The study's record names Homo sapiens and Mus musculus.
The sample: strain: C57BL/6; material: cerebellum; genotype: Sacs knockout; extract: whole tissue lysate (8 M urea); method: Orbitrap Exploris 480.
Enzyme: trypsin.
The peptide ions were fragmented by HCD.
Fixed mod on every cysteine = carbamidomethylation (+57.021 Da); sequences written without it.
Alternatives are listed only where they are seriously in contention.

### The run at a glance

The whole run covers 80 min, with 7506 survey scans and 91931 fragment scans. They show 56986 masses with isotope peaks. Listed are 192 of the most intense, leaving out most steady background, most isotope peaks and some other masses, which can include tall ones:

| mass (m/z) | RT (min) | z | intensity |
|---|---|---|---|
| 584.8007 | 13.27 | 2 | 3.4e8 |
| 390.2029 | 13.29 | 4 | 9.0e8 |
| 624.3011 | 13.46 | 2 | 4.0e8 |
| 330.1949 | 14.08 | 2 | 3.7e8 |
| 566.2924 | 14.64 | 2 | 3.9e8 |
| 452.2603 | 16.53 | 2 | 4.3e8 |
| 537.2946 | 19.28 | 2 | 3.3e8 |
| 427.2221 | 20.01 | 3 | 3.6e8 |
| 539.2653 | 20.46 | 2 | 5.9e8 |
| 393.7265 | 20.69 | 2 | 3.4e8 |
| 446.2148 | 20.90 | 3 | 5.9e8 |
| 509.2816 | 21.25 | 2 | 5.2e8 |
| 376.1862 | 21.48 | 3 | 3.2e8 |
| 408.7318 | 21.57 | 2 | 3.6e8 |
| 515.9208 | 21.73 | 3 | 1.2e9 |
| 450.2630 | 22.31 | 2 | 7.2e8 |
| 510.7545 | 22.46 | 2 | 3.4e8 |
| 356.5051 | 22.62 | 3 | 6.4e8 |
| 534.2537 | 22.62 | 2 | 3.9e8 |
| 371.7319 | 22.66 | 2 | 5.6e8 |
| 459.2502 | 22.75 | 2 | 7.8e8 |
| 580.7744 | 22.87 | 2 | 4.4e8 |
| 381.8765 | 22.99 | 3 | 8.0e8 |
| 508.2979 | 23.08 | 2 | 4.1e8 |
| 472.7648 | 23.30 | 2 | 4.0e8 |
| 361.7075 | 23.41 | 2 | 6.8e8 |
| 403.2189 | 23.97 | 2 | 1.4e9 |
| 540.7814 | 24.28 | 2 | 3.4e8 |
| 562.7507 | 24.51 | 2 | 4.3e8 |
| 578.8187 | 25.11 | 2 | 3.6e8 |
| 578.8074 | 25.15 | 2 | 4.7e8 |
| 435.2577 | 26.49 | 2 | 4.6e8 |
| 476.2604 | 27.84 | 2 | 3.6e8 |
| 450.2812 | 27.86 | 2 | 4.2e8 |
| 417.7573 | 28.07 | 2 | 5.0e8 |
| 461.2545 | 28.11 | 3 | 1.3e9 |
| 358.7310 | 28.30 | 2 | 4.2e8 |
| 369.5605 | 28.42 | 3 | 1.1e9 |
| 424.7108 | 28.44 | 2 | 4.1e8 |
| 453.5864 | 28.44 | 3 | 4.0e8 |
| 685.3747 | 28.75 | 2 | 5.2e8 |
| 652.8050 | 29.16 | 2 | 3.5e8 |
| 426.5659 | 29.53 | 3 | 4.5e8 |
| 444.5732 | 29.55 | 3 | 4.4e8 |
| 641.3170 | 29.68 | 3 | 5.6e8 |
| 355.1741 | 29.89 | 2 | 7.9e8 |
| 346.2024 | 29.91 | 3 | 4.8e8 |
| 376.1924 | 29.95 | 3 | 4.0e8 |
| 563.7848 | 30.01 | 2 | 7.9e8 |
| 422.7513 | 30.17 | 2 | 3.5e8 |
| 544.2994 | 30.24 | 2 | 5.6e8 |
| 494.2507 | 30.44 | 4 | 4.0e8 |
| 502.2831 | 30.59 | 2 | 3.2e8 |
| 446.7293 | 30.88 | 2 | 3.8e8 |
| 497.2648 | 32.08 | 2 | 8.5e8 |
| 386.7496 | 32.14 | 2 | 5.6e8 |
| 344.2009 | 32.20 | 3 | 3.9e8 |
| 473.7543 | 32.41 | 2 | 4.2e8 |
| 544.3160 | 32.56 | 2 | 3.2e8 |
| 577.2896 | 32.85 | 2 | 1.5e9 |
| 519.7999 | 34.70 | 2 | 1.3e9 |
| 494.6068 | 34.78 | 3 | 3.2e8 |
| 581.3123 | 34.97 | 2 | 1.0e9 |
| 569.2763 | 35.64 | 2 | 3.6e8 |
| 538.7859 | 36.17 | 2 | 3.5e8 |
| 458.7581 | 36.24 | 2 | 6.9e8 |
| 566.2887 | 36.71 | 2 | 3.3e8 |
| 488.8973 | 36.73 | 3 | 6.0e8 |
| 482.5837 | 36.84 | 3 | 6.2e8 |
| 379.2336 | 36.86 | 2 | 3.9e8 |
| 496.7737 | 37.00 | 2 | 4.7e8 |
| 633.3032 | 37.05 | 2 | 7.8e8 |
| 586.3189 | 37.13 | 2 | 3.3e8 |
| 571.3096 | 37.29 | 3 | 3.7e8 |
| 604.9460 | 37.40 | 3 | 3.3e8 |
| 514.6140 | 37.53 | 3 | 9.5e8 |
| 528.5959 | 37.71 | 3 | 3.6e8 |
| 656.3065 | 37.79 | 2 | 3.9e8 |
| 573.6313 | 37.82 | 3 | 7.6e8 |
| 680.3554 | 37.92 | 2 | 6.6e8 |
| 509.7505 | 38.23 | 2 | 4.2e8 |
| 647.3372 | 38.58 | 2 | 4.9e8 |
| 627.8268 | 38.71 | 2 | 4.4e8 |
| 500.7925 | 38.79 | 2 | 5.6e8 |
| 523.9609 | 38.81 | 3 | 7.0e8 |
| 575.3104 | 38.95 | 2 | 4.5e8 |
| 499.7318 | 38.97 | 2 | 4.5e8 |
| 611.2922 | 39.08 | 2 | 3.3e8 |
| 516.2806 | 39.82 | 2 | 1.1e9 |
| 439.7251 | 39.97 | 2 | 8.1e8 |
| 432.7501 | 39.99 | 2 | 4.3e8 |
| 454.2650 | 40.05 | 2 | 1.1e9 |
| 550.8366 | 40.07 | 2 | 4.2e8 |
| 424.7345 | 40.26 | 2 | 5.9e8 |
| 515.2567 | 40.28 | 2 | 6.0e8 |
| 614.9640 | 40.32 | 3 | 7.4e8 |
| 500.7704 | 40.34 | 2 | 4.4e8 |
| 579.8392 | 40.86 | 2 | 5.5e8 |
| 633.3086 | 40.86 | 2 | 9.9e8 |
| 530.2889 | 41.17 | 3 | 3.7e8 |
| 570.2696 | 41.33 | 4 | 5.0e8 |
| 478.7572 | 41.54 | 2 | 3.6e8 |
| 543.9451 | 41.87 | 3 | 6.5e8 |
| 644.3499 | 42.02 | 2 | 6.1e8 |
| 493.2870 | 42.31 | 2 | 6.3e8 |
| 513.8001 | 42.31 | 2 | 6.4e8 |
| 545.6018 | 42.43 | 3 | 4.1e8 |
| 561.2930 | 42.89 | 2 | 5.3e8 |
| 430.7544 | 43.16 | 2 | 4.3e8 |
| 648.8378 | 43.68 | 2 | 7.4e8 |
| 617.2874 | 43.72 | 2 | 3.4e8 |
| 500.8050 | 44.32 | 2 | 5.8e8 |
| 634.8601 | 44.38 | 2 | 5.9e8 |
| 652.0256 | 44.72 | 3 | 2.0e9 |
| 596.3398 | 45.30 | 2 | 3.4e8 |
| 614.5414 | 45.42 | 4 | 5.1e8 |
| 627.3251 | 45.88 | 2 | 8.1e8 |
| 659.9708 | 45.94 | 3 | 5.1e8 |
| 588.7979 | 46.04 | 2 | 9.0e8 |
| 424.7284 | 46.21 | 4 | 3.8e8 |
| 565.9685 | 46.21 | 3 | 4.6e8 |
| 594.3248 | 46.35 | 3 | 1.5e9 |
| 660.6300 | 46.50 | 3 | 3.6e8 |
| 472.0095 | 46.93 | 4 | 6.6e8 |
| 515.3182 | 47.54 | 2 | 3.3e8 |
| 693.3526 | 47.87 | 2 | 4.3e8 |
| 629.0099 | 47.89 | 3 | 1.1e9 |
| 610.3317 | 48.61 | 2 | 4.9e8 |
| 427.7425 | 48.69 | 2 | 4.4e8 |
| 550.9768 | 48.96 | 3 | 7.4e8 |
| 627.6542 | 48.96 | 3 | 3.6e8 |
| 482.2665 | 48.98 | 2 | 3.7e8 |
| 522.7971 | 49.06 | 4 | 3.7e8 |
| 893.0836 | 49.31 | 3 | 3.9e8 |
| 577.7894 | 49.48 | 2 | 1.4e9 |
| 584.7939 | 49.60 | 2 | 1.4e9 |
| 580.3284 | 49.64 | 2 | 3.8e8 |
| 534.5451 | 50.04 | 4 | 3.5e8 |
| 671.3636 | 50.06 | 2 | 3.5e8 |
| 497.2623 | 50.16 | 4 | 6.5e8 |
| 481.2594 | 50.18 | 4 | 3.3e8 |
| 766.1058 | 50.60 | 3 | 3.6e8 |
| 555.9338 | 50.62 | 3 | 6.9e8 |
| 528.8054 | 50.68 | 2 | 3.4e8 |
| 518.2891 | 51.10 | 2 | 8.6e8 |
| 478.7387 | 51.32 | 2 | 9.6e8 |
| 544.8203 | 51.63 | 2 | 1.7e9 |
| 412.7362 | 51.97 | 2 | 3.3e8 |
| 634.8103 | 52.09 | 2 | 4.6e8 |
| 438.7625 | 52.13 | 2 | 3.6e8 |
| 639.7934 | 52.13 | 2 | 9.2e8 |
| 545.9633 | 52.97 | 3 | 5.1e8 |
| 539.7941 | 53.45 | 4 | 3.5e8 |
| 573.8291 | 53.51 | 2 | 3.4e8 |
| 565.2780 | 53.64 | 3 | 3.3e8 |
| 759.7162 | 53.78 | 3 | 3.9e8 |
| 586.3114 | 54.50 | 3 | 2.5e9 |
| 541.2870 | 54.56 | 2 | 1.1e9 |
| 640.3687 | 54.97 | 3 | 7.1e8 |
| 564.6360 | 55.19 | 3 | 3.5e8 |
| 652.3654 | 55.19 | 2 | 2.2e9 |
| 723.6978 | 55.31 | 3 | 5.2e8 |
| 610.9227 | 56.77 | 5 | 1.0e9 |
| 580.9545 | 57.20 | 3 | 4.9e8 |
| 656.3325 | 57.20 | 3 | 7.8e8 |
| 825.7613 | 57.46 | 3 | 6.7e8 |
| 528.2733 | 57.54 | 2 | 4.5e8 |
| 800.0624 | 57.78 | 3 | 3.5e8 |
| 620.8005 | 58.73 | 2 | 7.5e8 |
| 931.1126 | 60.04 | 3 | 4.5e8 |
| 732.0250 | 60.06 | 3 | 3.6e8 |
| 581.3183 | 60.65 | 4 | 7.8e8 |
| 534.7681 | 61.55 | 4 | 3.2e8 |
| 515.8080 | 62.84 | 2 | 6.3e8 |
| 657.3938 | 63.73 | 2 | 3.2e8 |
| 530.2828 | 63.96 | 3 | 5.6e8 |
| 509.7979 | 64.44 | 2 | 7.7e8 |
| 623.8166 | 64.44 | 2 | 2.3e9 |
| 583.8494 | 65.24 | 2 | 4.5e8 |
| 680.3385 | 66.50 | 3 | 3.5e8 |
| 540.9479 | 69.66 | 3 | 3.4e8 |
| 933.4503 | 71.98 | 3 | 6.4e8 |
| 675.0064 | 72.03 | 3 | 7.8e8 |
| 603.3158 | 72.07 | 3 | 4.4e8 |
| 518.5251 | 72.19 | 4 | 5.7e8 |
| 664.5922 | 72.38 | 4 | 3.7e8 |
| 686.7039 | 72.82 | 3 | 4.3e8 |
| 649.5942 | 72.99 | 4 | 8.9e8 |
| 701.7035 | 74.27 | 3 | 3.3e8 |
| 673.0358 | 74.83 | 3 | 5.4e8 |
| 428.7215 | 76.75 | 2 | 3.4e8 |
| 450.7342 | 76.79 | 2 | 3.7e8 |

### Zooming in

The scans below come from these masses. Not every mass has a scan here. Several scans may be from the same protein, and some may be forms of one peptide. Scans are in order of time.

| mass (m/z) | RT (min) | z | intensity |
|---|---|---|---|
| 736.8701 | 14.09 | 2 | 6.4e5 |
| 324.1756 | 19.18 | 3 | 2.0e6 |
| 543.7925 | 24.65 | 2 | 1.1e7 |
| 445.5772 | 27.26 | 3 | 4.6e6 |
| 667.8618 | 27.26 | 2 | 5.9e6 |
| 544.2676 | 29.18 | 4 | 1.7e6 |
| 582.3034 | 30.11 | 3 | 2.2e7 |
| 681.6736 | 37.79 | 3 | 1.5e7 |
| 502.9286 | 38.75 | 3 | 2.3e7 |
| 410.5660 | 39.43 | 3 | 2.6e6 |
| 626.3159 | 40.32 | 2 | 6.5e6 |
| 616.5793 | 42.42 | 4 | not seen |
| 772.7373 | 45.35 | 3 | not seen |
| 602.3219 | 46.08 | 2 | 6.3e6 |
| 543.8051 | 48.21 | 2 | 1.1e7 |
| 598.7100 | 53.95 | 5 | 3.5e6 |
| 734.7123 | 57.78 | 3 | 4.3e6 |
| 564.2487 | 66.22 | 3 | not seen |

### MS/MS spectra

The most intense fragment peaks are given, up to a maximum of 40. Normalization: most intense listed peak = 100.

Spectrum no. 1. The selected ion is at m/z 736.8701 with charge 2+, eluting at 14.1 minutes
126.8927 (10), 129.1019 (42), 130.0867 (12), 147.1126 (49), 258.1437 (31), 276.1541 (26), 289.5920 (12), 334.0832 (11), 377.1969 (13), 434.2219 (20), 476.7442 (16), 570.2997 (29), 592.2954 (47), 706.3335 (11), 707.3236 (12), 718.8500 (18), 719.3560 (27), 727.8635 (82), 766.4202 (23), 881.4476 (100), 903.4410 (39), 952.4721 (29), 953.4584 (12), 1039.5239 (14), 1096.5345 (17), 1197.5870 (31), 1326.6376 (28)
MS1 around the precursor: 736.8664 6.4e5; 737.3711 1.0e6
Rank 1: GGARVEPVDASGTEK
Reliability: very high
Next best: none found
Source protein: 4-trimethylaminobutyraldehyde dehydrogenase (Aldh9a1, Q9JLJ2)
Annotated peaks:
| m/z | ion |
|---|---|
| 147.1126 | y1+ +K |
| 276.1541 | y2+ +E |
| 377.1969 | y3+ +T |
| 434.2219 | y4+ +G |
| 592.2954 | y6+ +AS |
| 707.3236 | y7+ +D |
| 903.4410 | y9+ +PV |
| 570.2997 | b6+ |
| 766.4202 | b8+ +PV |
| 881.4476 | b9+ +D |
| 952.4721 | b10+ +A |
| 476.7442 | b10++ |
| 1039.5239 | b11+ +S |
| 1096.5345 | b12+ +G |
| 1197.5870 | b13+ +T |
| 1326.6376 | b14+ +E |
| 129.1019 | y1-H2O+ |
| 130.0867 | y1-NH3+ |
| 258.1437 | y2-H2O+ |
| 727.8635 | parent-H2O++ |

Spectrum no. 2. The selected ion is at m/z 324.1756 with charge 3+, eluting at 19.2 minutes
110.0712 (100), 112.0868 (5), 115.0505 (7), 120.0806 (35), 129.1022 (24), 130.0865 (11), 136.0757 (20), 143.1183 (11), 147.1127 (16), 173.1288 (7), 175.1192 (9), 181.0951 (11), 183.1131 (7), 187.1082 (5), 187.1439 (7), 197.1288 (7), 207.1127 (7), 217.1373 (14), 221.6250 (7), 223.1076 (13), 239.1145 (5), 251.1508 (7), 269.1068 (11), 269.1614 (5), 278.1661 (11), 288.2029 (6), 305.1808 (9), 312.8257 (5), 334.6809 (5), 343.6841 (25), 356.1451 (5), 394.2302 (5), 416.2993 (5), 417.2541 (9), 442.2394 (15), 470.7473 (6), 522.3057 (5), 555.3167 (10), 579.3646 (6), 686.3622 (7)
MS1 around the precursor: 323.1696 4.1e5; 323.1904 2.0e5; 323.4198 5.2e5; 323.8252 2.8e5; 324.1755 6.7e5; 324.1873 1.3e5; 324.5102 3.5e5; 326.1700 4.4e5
Rank 1: NGLMLHTGK
Reliability: very high
Next best: none found
Source protein: Neurexin-1 (Nrxn1, Q9CS84) (or a close relative)
Annotated peaks:
| m/z | ion |
|---|---|
| 147.1127 | y1+ +K |
| 305.1808 | y3+ +TG |
| 442.2394 | y4+ +H |
| 221.6250 | y4++ |
| 555.3167 | y5+ +L |
| 278.1661 | y5++ |
| 686.3622 | y6+ +M |
| 343.6841 | y6++ |
| 129.1022 | y1-H2O+ |
| 130.0865 | y1-NH3+ |
| 187.1082 | y2-NH3+ |
| 269.1614 | y5-H2O++ |
| 334.6809 | y6-H2O++ |
| 239.1145 | internal HT |
| 251.1508 | internal LH |
| 110.0712 | immonium H |

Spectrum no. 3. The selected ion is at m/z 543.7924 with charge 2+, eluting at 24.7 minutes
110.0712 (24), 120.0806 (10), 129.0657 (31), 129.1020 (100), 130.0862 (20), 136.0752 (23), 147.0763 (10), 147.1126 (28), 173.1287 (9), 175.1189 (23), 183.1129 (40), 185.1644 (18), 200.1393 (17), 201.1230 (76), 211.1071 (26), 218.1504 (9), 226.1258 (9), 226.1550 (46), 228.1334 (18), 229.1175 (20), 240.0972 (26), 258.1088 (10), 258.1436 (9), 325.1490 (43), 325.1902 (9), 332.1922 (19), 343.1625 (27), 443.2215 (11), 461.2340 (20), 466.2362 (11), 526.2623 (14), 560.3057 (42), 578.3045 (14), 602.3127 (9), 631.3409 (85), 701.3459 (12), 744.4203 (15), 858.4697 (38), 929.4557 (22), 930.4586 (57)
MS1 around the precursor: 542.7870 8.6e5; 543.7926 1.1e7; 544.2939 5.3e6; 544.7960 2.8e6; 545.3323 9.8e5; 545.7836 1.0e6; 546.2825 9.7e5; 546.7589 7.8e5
Rank 1: EVNLAVENAK
Reliability: very high
Next best: none found
Source protein: 4-trimethylaminobutyraldehyde dehydrogenase (Aldh9a1, Q9JLJ2)
Annotated peaks:
| m/z | ion |
|---|---|
| 147.1126 | y1+ +K |
| 218.1504 | y2+ +A |
| 332.1922 | y3+ +N |
| 461.2340 | y4+ +E |
| 560.3057 | y5+ +V |
| 631.3409 | y6+ +A |
| 744.4203 | y7+ +L |
| 858.4697 | y8+ +N |
| 229.1175 | b2+ +EV |
| 343.1625 | b3+ +N |
| 129.1020 | y1-H2O+ |
| 130.0862 | y1-NH3+ |
| 200.1393 | y2-H2O+ |
| 443.2215 | y4-H2O+ |
| 211.1071 | b2-H2O+ |
| 325.1490 | b3-H2O+ |
| 201.1230 | a2+ |
| 228.1334 | internal NL |

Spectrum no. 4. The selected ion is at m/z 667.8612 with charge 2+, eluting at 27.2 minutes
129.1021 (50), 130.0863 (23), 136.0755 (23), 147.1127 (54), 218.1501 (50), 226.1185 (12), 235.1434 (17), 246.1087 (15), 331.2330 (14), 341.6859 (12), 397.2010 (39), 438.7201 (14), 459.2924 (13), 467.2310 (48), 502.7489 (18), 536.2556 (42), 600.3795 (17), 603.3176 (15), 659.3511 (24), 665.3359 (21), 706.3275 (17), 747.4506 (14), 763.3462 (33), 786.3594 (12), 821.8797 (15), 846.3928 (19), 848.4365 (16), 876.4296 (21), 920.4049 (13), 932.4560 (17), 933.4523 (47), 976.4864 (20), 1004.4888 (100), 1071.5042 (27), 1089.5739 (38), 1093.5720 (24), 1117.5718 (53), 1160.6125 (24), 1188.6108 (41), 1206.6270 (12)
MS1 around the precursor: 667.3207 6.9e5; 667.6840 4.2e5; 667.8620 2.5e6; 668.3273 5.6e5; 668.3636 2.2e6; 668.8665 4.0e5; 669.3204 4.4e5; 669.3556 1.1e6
Rank 1: RNSNAYGIGALAK
Reliability: very high
Next best: none found
Source protein: Isoform 2 of Protein FAM131B (Fam131b, Q3TY60-2) (or a close relative)
Annotated peaks:
| m/z | ion |
|---|---|
| 147.1127 | y1+ +K |
| 218.1501 | y2+ +A |
| 331.2330 | y3+ +L |
| 459.2924 | y5+ +GA |
| 706.3275 | b6+ |
| 763.3462 | b7+ +G |
| 876.4296 | b8+ +I |
| 438.7201 | b8++ |
| 933.4523 | b9+ +G |
| 467.2310 | b9++ |
| 1004.4888 | b10+ +A |
| 502.7489 | b10++ |
| 1117.5718 | b11+ +L |
| 1188.6108 | b12+ +A |
| 129.1021 | y1-H2O+ |
| 130.0863 | y1-NH3+ |
| 1160.6125 | y12-H2O+ |
| 848.4365 | a8+ |
| 1089.5739 | a11+ |
| 659.3511 | parent-NH3++ |
| 136.0755 | immonium Y |

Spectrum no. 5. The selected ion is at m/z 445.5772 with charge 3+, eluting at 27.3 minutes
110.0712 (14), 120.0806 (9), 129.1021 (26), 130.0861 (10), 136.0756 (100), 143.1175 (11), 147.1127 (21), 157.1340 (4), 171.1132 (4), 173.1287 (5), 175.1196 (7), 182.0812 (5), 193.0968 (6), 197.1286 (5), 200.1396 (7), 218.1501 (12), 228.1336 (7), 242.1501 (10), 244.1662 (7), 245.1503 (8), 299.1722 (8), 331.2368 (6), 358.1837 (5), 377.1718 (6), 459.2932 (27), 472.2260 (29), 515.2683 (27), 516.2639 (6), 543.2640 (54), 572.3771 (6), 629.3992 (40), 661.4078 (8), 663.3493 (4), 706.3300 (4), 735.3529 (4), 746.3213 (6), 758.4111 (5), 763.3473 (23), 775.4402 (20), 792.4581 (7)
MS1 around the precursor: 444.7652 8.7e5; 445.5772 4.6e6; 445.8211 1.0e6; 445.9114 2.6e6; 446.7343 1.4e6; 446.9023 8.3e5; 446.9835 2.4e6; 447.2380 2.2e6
Same neutral mass as scan 4, at another charge and at about the same time. Recurring here: scan 4's b6+, b7+, y1+, y2+, y3+ and y5+.
Rank 1: RNSNAYGIGALAK
Reliability: very high
Next best: none found
Source protein: Isoform 2 of Protein FAM131B (Fam131b, Q3TY60-2) (or a close relative)
Annotated peaks:
| m/z | ion |
|---|---|
| 147.1127 | y1+ +K |
| 218.1501 | y2+ +A |
| 331.2368 | y3+ +L |
| 459.2932 | y5+ +GA |
| 572.3771 | y6+ +I |
| 629.3992 | y7+ +G |
| 792.4581 | y8+ +Y |
| 358.1837 | b3+ +RNS |
| 472.2260 | b4+ +N |
| 543.2640 | b5+ +A |
| 706.3300 | b6+ +Y |
| 763.3473 | b7+ +G |
| 129.1021 | y1-H2O+ |
| 130.0861 | y1-NH3+ |
| 200.1396 | y2-H2O+ |
| 775.4402 | y8-NH3+ |
| 746.3213 | b7-NH3+ |
| 515.2683 | a5+ |
| 735.3529 | a7+ |
| 143.1175 | internal GI-CO |
| 171.1132 | internal GI |
| 228.1336 | internal GIG |
| 242.1501 | internal IGA |
| 299.1722 | internal GIGA |
| 136.0756 | immonium Y |

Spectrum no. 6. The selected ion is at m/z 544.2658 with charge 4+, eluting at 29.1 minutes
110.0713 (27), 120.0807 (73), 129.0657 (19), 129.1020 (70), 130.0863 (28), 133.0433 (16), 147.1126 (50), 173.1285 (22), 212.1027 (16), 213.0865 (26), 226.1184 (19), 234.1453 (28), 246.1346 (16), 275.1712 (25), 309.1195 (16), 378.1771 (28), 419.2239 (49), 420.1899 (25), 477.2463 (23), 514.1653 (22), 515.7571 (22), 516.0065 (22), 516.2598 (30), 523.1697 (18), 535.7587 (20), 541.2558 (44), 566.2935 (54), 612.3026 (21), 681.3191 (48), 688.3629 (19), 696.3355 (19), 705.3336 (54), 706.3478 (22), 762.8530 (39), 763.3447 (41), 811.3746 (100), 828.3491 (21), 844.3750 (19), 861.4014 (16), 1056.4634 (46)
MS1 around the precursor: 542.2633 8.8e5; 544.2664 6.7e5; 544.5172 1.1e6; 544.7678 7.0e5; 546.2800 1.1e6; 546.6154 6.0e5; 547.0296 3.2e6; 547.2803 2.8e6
Rank 1: NPNKVPDGEDRSALDFGQSK
Reliability: very high
Next best: none found
Source protein: Reticulon-3 (Rtn3, Q9ES97)
Annotated peaks:
| m/z | ion |
|---|---|
| 147.1126 | y1+ +K |
| 234.1453 | y2+ +S |
| 419.2239 | y4+ +GQ |
| 566.2935 | y5+ +F |
| 681.3191 | y6+ +D |
| 612.3026 | y11++ |
| 705.3336 | y13++ +GE |
| 762.8530 | y14++ +D |
| 811.3746 | y15++ +P |
| 541.2558 | y15+++ |
| 515.7571 | y19++++ |
| 212.1027 | b2+ +NP |
| 129.1020 | y1-H2O+ |
| 130.0863 | y1-NH3+ |
| 696.3355 | y13-H2O++ |
| 309.1195 | b3-NH3+ |
| 213.0865 | internal PD |
| 420.1899 | internal FGQS |
| 120.0807 | immonium F |
| 516.0065 | y19++++ isotope |
| 516.2598 | y19++++ 2nd isotope |

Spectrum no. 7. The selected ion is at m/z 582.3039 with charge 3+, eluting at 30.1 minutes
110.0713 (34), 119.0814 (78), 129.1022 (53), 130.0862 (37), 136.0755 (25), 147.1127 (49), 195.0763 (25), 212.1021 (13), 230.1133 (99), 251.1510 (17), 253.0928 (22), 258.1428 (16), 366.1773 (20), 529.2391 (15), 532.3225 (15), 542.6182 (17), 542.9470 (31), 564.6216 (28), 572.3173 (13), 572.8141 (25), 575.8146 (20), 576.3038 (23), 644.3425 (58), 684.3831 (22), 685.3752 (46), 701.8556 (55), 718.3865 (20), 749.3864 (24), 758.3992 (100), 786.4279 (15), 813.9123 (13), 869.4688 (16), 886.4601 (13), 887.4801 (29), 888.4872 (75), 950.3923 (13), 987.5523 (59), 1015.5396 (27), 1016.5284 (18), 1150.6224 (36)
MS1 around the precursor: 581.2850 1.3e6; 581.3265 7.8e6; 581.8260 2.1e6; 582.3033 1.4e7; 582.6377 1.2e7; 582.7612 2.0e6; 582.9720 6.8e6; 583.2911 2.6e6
Rank 1: TQIDHYVGIARDQTK
Reliability: very high
Next best: none found
Source protein: Reticulon-3 (Rtn3, Q9ES97)
Annotated peaks:
| m/z | ion |
|---|---|
| 147.1127 | y1+ +K |
| 718.3865 | y6+ |
| 888.4872 | y8+ +GI |
| 987.5523 | y9+ +V |
| 1150.6224 | y10+ +Y |
| 575.8146 | y10++ |
| 644.3425 | y11++ +H |
| 701.8556 | y12++ +D |
| 758.3992 | y13++ +I |
| 230.1133 | b2+ +TQ |
| 129.1022 | y1-H2O+ |
| 130.0862 | y1-NH3+ |
| 813.9123 | y14-NH3++ |
| 212.1021 | b2-H2O+ |
| 576.3038 | parent-H2O+++ |
| 253.0928 | internal DH |
| 366.1773 | internal IDH |
| 529.2391 | internal IDHY |
| 110.0713 | immonium H |
| 136.0755 | immonium Y |

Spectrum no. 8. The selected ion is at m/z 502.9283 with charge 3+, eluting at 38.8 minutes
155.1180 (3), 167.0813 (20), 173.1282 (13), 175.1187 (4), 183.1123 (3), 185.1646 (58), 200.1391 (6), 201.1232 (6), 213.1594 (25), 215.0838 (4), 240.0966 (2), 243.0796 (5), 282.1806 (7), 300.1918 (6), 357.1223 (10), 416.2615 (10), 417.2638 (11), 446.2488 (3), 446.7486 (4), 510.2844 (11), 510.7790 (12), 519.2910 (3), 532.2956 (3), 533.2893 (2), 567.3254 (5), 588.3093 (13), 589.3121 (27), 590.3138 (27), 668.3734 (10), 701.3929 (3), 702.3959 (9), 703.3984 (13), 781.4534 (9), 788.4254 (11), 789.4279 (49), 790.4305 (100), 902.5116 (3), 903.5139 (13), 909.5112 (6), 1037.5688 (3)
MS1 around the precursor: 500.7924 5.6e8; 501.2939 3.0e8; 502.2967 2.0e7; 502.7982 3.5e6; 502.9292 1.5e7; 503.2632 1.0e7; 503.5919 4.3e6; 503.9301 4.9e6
Rank 1: [Glu->pyro-Glu]-EMNIQQLTTYRK
Reliability: moderate
Next best: none found
Source protein: Calretinin (Calb2, Q08331), if the peptide is right
Annotated peaks:
| m/z | ion |
|---|---|
| 567.3254 | y4+ |
| 668.3734 | y5+ +T |
| 781.4534 | y6+ +L |
| 909.5112 | y7+ +Q |
| 1037.5688 | y8+ +Q |
| 519.2910 | y8++ |
| 243.0796 | b2+ +[Glu->pyro-Glu]-EM |
| 357.1223 | b3+ +N |
| 446.2488 | y7-H2O++ |
| 446.7486 | y7-NH3++ |
| 510.2844 | y8-H2O++ |
| 510.7790 | y8-NH3++ |
| 215.0838 | a2+ |

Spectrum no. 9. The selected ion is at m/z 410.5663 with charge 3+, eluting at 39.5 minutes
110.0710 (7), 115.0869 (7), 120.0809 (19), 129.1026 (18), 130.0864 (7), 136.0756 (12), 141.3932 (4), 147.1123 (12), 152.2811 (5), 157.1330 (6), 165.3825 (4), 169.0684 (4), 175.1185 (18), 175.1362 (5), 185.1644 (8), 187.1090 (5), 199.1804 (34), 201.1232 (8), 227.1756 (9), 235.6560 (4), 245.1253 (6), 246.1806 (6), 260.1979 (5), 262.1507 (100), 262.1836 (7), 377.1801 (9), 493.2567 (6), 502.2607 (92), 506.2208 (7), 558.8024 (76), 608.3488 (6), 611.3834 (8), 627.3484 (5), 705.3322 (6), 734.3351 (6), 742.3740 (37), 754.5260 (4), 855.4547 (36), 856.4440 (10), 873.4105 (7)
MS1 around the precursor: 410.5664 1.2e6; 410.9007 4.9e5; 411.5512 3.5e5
Rank 1: LLLRDLEDSR
Reliability: very high
Next best: none found
Source protein: NLR family member X1 (Nlrx1, Q3TL44)
Annotated peaks:
| m/z | ion |
|---|---|
| 175.1185 | y1+ +R |
| 262.1507 | y2+ +S |
| 377.1801 | y3+ +D |
| 506.2208 | y4+ +E |
| 734.3351 | y6+ +DL |
| 502.2607 | y8++ +LR |
| 558.8024 | y9++ +L |
| 227.1756 | b2+ +LL |
| 611.3834 | b5+ +LRD |
| 245.1253 | y2-NH3+ |
| 873.4105 | y7-NH3+ |
| 493.2567 | y8-H2O++ |
| 199.1804 | a2+ |

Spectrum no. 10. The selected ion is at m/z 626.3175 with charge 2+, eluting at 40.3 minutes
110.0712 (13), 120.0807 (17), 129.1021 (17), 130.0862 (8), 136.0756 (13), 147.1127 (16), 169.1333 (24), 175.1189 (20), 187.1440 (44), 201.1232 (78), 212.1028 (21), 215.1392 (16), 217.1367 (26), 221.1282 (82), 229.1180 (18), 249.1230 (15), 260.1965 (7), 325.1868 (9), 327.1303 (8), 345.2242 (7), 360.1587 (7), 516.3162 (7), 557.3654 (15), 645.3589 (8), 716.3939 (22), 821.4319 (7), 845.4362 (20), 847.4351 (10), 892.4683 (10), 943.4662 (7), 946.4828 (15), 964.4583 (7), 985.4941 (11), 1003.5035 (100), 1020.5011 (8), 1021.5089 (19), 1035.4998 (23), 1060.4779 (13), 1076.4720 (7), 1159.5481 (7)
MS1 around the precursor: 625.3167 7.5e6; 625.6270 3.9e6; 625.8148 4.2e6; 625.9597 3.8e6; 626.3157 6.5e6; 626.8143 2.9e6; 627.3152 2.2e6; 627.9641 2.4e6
Rank 1: TFGTEAEVLER
Reliability: high
Next best: none found
Source protein: 4-trimethylaminobutyraldehyde dehydrogenase (Aldh9a1, Q9JLJ2)
Annotated peaks:
| m/z | ion |
|---|---|
| 175.1189 | y1+ +R |
| 516.3162 | y4+ +VLE |
| 645.3589 | y5+ +E |
| 716.3939 | y6+ +A |
| 845.4362 | y7+ +E |
| 946.4828 | y8+ +T |
| 1003.5035 | y9+ +G |
| 249.1230 | b2+ +TF |
| 985.4941 | y9-H2O+ |
| 221.1282 | a2+ |
| 201.1232 | internal EV-CO |
| 229.1180 | internal EV |
| 120.0807 | immonium F |

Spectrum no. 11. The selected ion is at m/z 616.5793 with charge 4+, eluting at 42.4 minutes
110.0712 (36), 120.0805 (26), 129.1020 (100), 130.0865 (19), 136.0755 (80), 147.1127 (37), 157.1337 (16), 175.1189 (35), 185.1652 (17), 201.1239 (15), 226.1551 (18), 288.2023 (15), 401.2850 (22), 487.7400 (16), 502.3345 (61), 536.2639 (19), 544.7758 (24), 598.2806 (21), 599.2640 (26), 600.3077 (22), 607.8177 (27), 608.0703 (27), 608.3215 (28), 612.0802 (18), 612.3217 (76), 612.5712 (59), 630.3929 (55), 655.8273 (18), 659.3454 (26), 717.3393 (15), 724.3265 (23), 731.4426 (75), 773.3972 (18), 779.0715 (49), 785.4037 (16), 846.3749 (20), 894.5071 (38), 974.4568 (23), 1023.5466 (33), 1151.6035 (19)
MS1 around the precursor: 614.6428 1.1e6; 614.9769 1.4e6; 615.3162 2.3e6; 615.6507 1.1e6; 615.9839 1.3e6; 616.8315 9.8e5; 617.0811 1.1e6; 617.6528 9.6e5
Rank 1: KANRPYDEPKLQEYTQTILR
Reliability: very high
Next best: none found
Source protein: Calretinin (Calb2, Q08331)
Annotated peaks:
| m/z | ion |
|---|---|
| 175.1189 | y1+ +R |
| 288.2023 | y2+ +L |
| 401.2850 | y3+ +I |
| 502.3345 | y4+ +T |
| 630.3929 | y5+ +Q |
| 731.4426 | y6+ +T |
| 894.5071 | y7+ +Y |
| 1023.5466 | y8+ +E |
| 1151.6035 | y9+ +Q |
| 779.0715 | y19+++ |
| 487.7400 | b8++ |
| 536.2639 | b9++ +P |
| 600.3077 | b10++ +K |
| 785.4037 | b13++ +LQE |
| 612.0802 | parent-H2O++++ |
| 612.3217 | parent-NH3++++ |
| 226.1551 | internal PK |
| 136.0755 | immonium Y |
| 612.5712 | parent-NH3++++ isotope |

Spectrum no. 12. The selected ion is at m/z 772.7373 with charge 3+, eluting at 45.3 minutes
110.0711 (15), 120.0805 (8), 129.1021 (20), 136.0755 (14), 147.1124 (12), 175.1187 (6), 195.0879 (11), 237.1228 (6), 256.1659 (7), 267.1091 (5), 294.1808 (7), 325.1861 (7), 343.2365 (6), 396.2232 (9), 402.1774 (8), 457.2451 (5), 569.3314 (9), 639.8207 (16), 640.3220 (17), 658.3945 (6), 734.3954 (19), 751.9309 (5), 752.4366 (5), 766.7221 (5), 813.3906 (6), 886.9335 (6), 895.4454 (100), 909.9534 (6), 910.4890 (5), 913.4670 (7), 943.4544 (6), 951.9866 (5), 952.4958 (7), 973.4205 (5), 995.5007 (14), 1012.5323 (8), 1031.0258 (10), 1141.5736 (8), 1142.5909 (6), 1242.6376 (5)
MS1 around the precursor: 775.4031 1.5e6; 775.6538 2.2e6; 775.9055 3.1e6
Rank 1: AAIASIPVGSFESGTTGRPGSTPR
Reliability: low
Next best: none found
Source protein: Protein capicua homolog (Cic, Q924A2), if the peptide is right
Annotated peaks:
| m/z | ion |
|---|---|
| 175.1187 | y1+ +R |
| 895.4454 | y18++ |
| 951.9866 | y19++ +I |
| 995.5007 | y20++ +S |
| 1031.0258 | y21++ +A |
| 256.1659 | b3+ +AAI |
| 910.4890 | y9-H2O+ |
| 886.9335 | y18-NH3++ |
| 396.2232 | b5-H2O+ |
| 120.0805 | immonium F |
| 952.4958 | y19++ isotope |
Looks chimeric with: TYHEVVDEIYFK/2 at m/z 771.88, with y1+ 147.1124, y2+ 294.1808, b3+ 402.1774, y3+ 457.2451, y7+ 913.4670, b8+ 973.4205, y8+ 1012.5323, y9+ 1141.5736

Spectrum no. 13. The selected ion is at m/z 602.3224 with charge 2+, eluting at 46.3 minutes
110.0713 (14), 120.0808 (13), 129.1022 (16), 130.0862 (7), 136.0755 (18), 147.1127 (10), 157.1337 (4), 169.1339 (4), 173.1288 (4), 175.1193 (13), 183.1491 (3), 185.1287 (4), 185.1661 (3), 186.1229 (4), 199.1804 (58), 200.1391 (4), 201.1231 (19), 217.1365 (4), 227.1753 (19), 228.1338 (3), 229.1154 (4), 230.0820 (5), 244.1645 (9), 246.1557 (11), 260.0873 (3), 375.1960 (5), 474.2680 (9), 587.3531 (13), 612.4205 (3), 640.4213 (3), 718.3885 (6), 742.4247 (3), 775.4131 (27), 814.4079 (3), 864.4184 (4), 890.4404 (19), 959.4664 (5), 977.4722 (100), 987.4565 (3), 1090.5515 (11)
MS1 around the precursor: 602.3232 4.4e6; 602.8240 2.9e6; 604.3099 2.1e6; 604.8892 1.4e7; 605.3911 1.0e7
Rank 1: LLSDGMLVEAR
Reliability: very high
Next best: none found
Source protein: Histone deacetylase 11 (Hdac11, Q91WA3)
Annotated peaks:
| m/z | ion |
|---|---|
| 175.1193 | y1+ +R |
| 246.1557 | y2+ +A |
| 375.1960 | y3+ +E |
| 474.2680 | y4+ +V |
| 587.3531 | y5+ +L |
| 718.3885 | y6+ +M |
| 775.4131 | y7+ +G |
| 890.4404 | y8+ +D |
| 977.4722 | y9+ +S |
| 1090.5515 | y10+ +L |
| 227.1753 | b2+ +LL |
| 959.4664 | y9-H2O+ |
| 199.1804 | a2+ |
| 173.1288 | internal LS-CO |
| 201.1231 | internal LS |
| 260.0873 | internal SDG |

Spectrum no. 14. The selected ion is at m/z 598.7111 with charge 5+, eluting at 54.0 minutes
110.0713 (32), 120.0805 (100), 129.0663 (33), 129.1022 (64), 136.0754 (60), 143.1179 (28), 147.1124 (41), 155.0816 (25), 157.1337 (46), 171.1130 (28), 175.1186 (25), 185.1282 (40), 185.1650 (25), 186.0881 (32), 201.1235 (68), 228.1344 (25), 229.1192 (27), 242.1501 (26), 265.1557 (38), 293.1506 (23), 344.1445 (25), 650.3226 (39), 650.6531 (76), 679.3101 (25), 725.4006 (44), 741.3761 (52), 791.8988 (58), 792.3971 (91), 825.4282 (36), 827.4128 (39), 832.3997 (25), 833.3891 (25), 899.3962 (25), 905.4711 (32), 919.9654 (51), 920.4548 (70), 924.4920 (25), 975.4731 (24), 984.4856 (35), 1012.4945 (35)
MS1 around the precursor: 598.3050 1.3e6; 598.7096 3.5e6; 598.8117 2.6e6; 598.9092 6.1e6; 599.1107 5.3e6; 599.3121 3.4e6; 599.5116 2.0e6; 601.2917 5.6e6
Rank 1: AGAPPGLFNVVQGGAATGQFLCHHREVAK
Reliability: high
Next best: none found
Source protein: 4-trimethylaminobutyraldehyde dehydrogenase (Aldh9a1, Q9JLJ2)
Annotated peaks:
| m/z | ion |
|---|---|
| 147.1124 | y1+ +K |
| 741.3761 | y12++ |
| 791.8988 | y13++ +T |
| 827.4128 | y14++ +A |
| 919.9654 | y17++ +GGA |
| 129.0663 | b2+ +AG |
| 825.4282 | b9+ |
| 924.4920 | b10+ +V |
| 129.1022 | y1-H2O+ |
| 201.1235 | y2-NH3+ |
| 975.4731 | y18-NH3++ |
| 186.0881 | internal GGA |
| 110.0713 | immonium H |
| 120.0805 | immonium F |
| 792.3971 | y13++ isotope |

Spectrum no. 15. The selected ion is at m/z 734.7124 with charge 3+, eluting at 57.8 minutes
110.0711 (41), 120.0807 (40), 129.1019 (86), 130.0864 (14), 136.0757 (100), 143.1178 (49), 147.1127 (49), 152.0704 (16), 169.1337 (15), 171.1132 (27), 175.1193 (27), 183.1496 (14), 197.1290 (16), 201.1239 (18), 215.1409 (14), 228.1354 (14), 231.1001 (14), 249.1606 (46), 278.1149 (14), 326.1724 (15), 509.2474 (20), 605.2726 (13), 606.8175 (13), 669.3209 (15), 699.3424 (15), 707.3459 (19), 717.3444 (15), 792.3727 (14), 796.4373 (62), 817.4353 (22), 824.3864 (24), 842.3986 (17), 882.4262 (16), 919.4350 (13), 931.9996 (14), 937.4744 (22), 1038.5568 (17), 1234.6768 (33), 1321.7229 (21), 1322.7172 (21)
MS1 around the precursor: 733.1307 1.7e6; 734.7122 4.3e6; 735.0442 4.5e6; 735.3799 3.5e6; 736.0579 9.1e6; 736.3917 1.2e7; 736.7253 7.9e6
Rank 1: YINNYNVSPVELPFGGYKK
Reliability: high
Next best: none found
Source protein: 4-trimethylaminobutyraldehyde dehydrogenase (Aldh9a1, Q9JLJ2)
Annotated peaks:
| m/z | ion |
|---|---|
| 147.1127 | y1+ +K |
| 796.4373 | y7+ |
| 1038.5568 | y9+ +EL |
| 1234.6768 | y11+ +PV |
| 1321.7229 | y12+ +S |
| 129.1019 | y1-H2O+ |
| 130.0864 | y1-NH3+ |
| 249.1606 | a2+ |
| 278.1149 | internal GGY |
| 326.1724 | internal PVE |
| 120.0807 | immonium F |
| 136.0757 | immonium Y |
| 1322.7172 | y12+ isotope |

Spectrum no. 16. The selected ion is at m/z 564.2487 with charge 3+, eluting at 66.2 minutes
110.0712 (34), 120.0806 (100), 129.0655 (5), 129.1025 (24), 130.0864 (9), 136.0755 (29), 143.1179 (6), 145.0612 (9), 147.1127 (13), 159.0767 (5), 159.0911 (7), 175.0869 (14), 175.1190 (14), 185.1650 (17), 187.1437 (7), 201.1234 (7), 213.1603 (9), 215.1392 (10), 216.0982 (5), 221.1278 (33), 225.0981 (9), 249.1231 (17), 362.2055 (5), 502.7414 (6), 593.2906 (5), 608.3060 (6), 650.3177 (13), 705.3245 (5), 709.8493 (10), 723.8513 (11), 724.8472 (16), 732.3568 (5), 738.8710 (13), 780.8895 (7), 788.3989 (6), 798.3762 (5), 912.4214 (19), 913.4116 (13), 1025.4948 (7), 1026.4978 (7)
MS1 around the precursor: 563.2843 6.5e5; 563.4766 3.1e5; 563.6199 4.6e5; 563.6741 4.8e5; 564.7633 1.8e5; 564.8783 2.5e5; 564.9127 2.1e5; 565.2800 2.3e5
Rank 1: unknown

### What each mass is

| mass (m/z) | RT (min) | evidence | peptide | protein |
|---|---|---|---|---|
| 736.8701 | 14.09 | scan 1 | GGARVEPVDASGTEK | Aldh9a1 |
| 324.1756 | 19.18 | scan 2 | NGLMLHTGK | Nrxn1 (or a close relative) |
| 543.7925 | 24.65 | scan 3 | EVNLAVENAK | Aldh9a1 |
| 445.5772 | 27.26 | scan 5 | RNSNAYGIGALAK | Fam131b (or a close relative) |
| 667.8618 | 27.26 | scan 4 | RNSNAYGIGALAK | Fam131b (or a close relative) |
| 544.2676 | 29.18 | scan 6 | NPNKVPDGEDRSALDFGQSK | Rtn3 |
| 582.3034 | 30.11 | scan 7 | TQIDHYVGIARDQTK | Rtn3 |
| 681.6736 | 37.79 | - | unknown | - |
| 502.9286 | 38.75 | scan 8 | [Glu->pyro-Glu]-EMNIQQLTTYRK (uncertain) | Calb2, if the peptide is right |
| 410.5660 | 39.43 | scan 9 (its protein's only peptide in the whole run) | LLLRDLEDSR | Nlrx1 (rests on one peptide) |
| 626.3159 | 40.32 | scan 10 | TFGTEAEVLER | Aldh9a1 |
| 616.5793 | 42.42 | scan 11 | KANRPYDEPKLQEYTQTILR | Calb2 |
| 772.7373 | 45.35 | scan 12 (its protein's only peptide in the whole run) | AAIASIPVGSFESGTTGRPGSTPR (uncertain) | Cic, if the peptide is right (rests on one peptide) |
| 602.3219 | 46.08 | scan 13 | LLSDGMLVEAR | Hdac11 |
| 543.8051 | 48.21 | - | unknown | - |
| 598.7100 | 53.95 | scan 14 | AGAPPGLFNVVQGGAATGQFLCHHREVAK | Aldh9a1 |
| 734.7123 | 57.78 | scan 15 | YINNYNVSPVELPFGGYKK | Aldh9a1 |
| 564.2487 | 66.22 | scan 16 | unknown | - |

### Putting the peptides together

- Scans 1, 3, 10, 14 and 15: 5 peptides of 4-trimethylaminobutyraldehyde dehydrogenase (Aldh9a1, Q9JLJ2). These scans cover residues 16-30, 50-59, 199-227, 401-411 and 444-462 of its 494 residues.
- Scans 6 and 7: 2 peptides of Reticulon-3 (Rtn3, Q9ES97). These scans cover residues 188-207 and 931-945 of its 964 residues.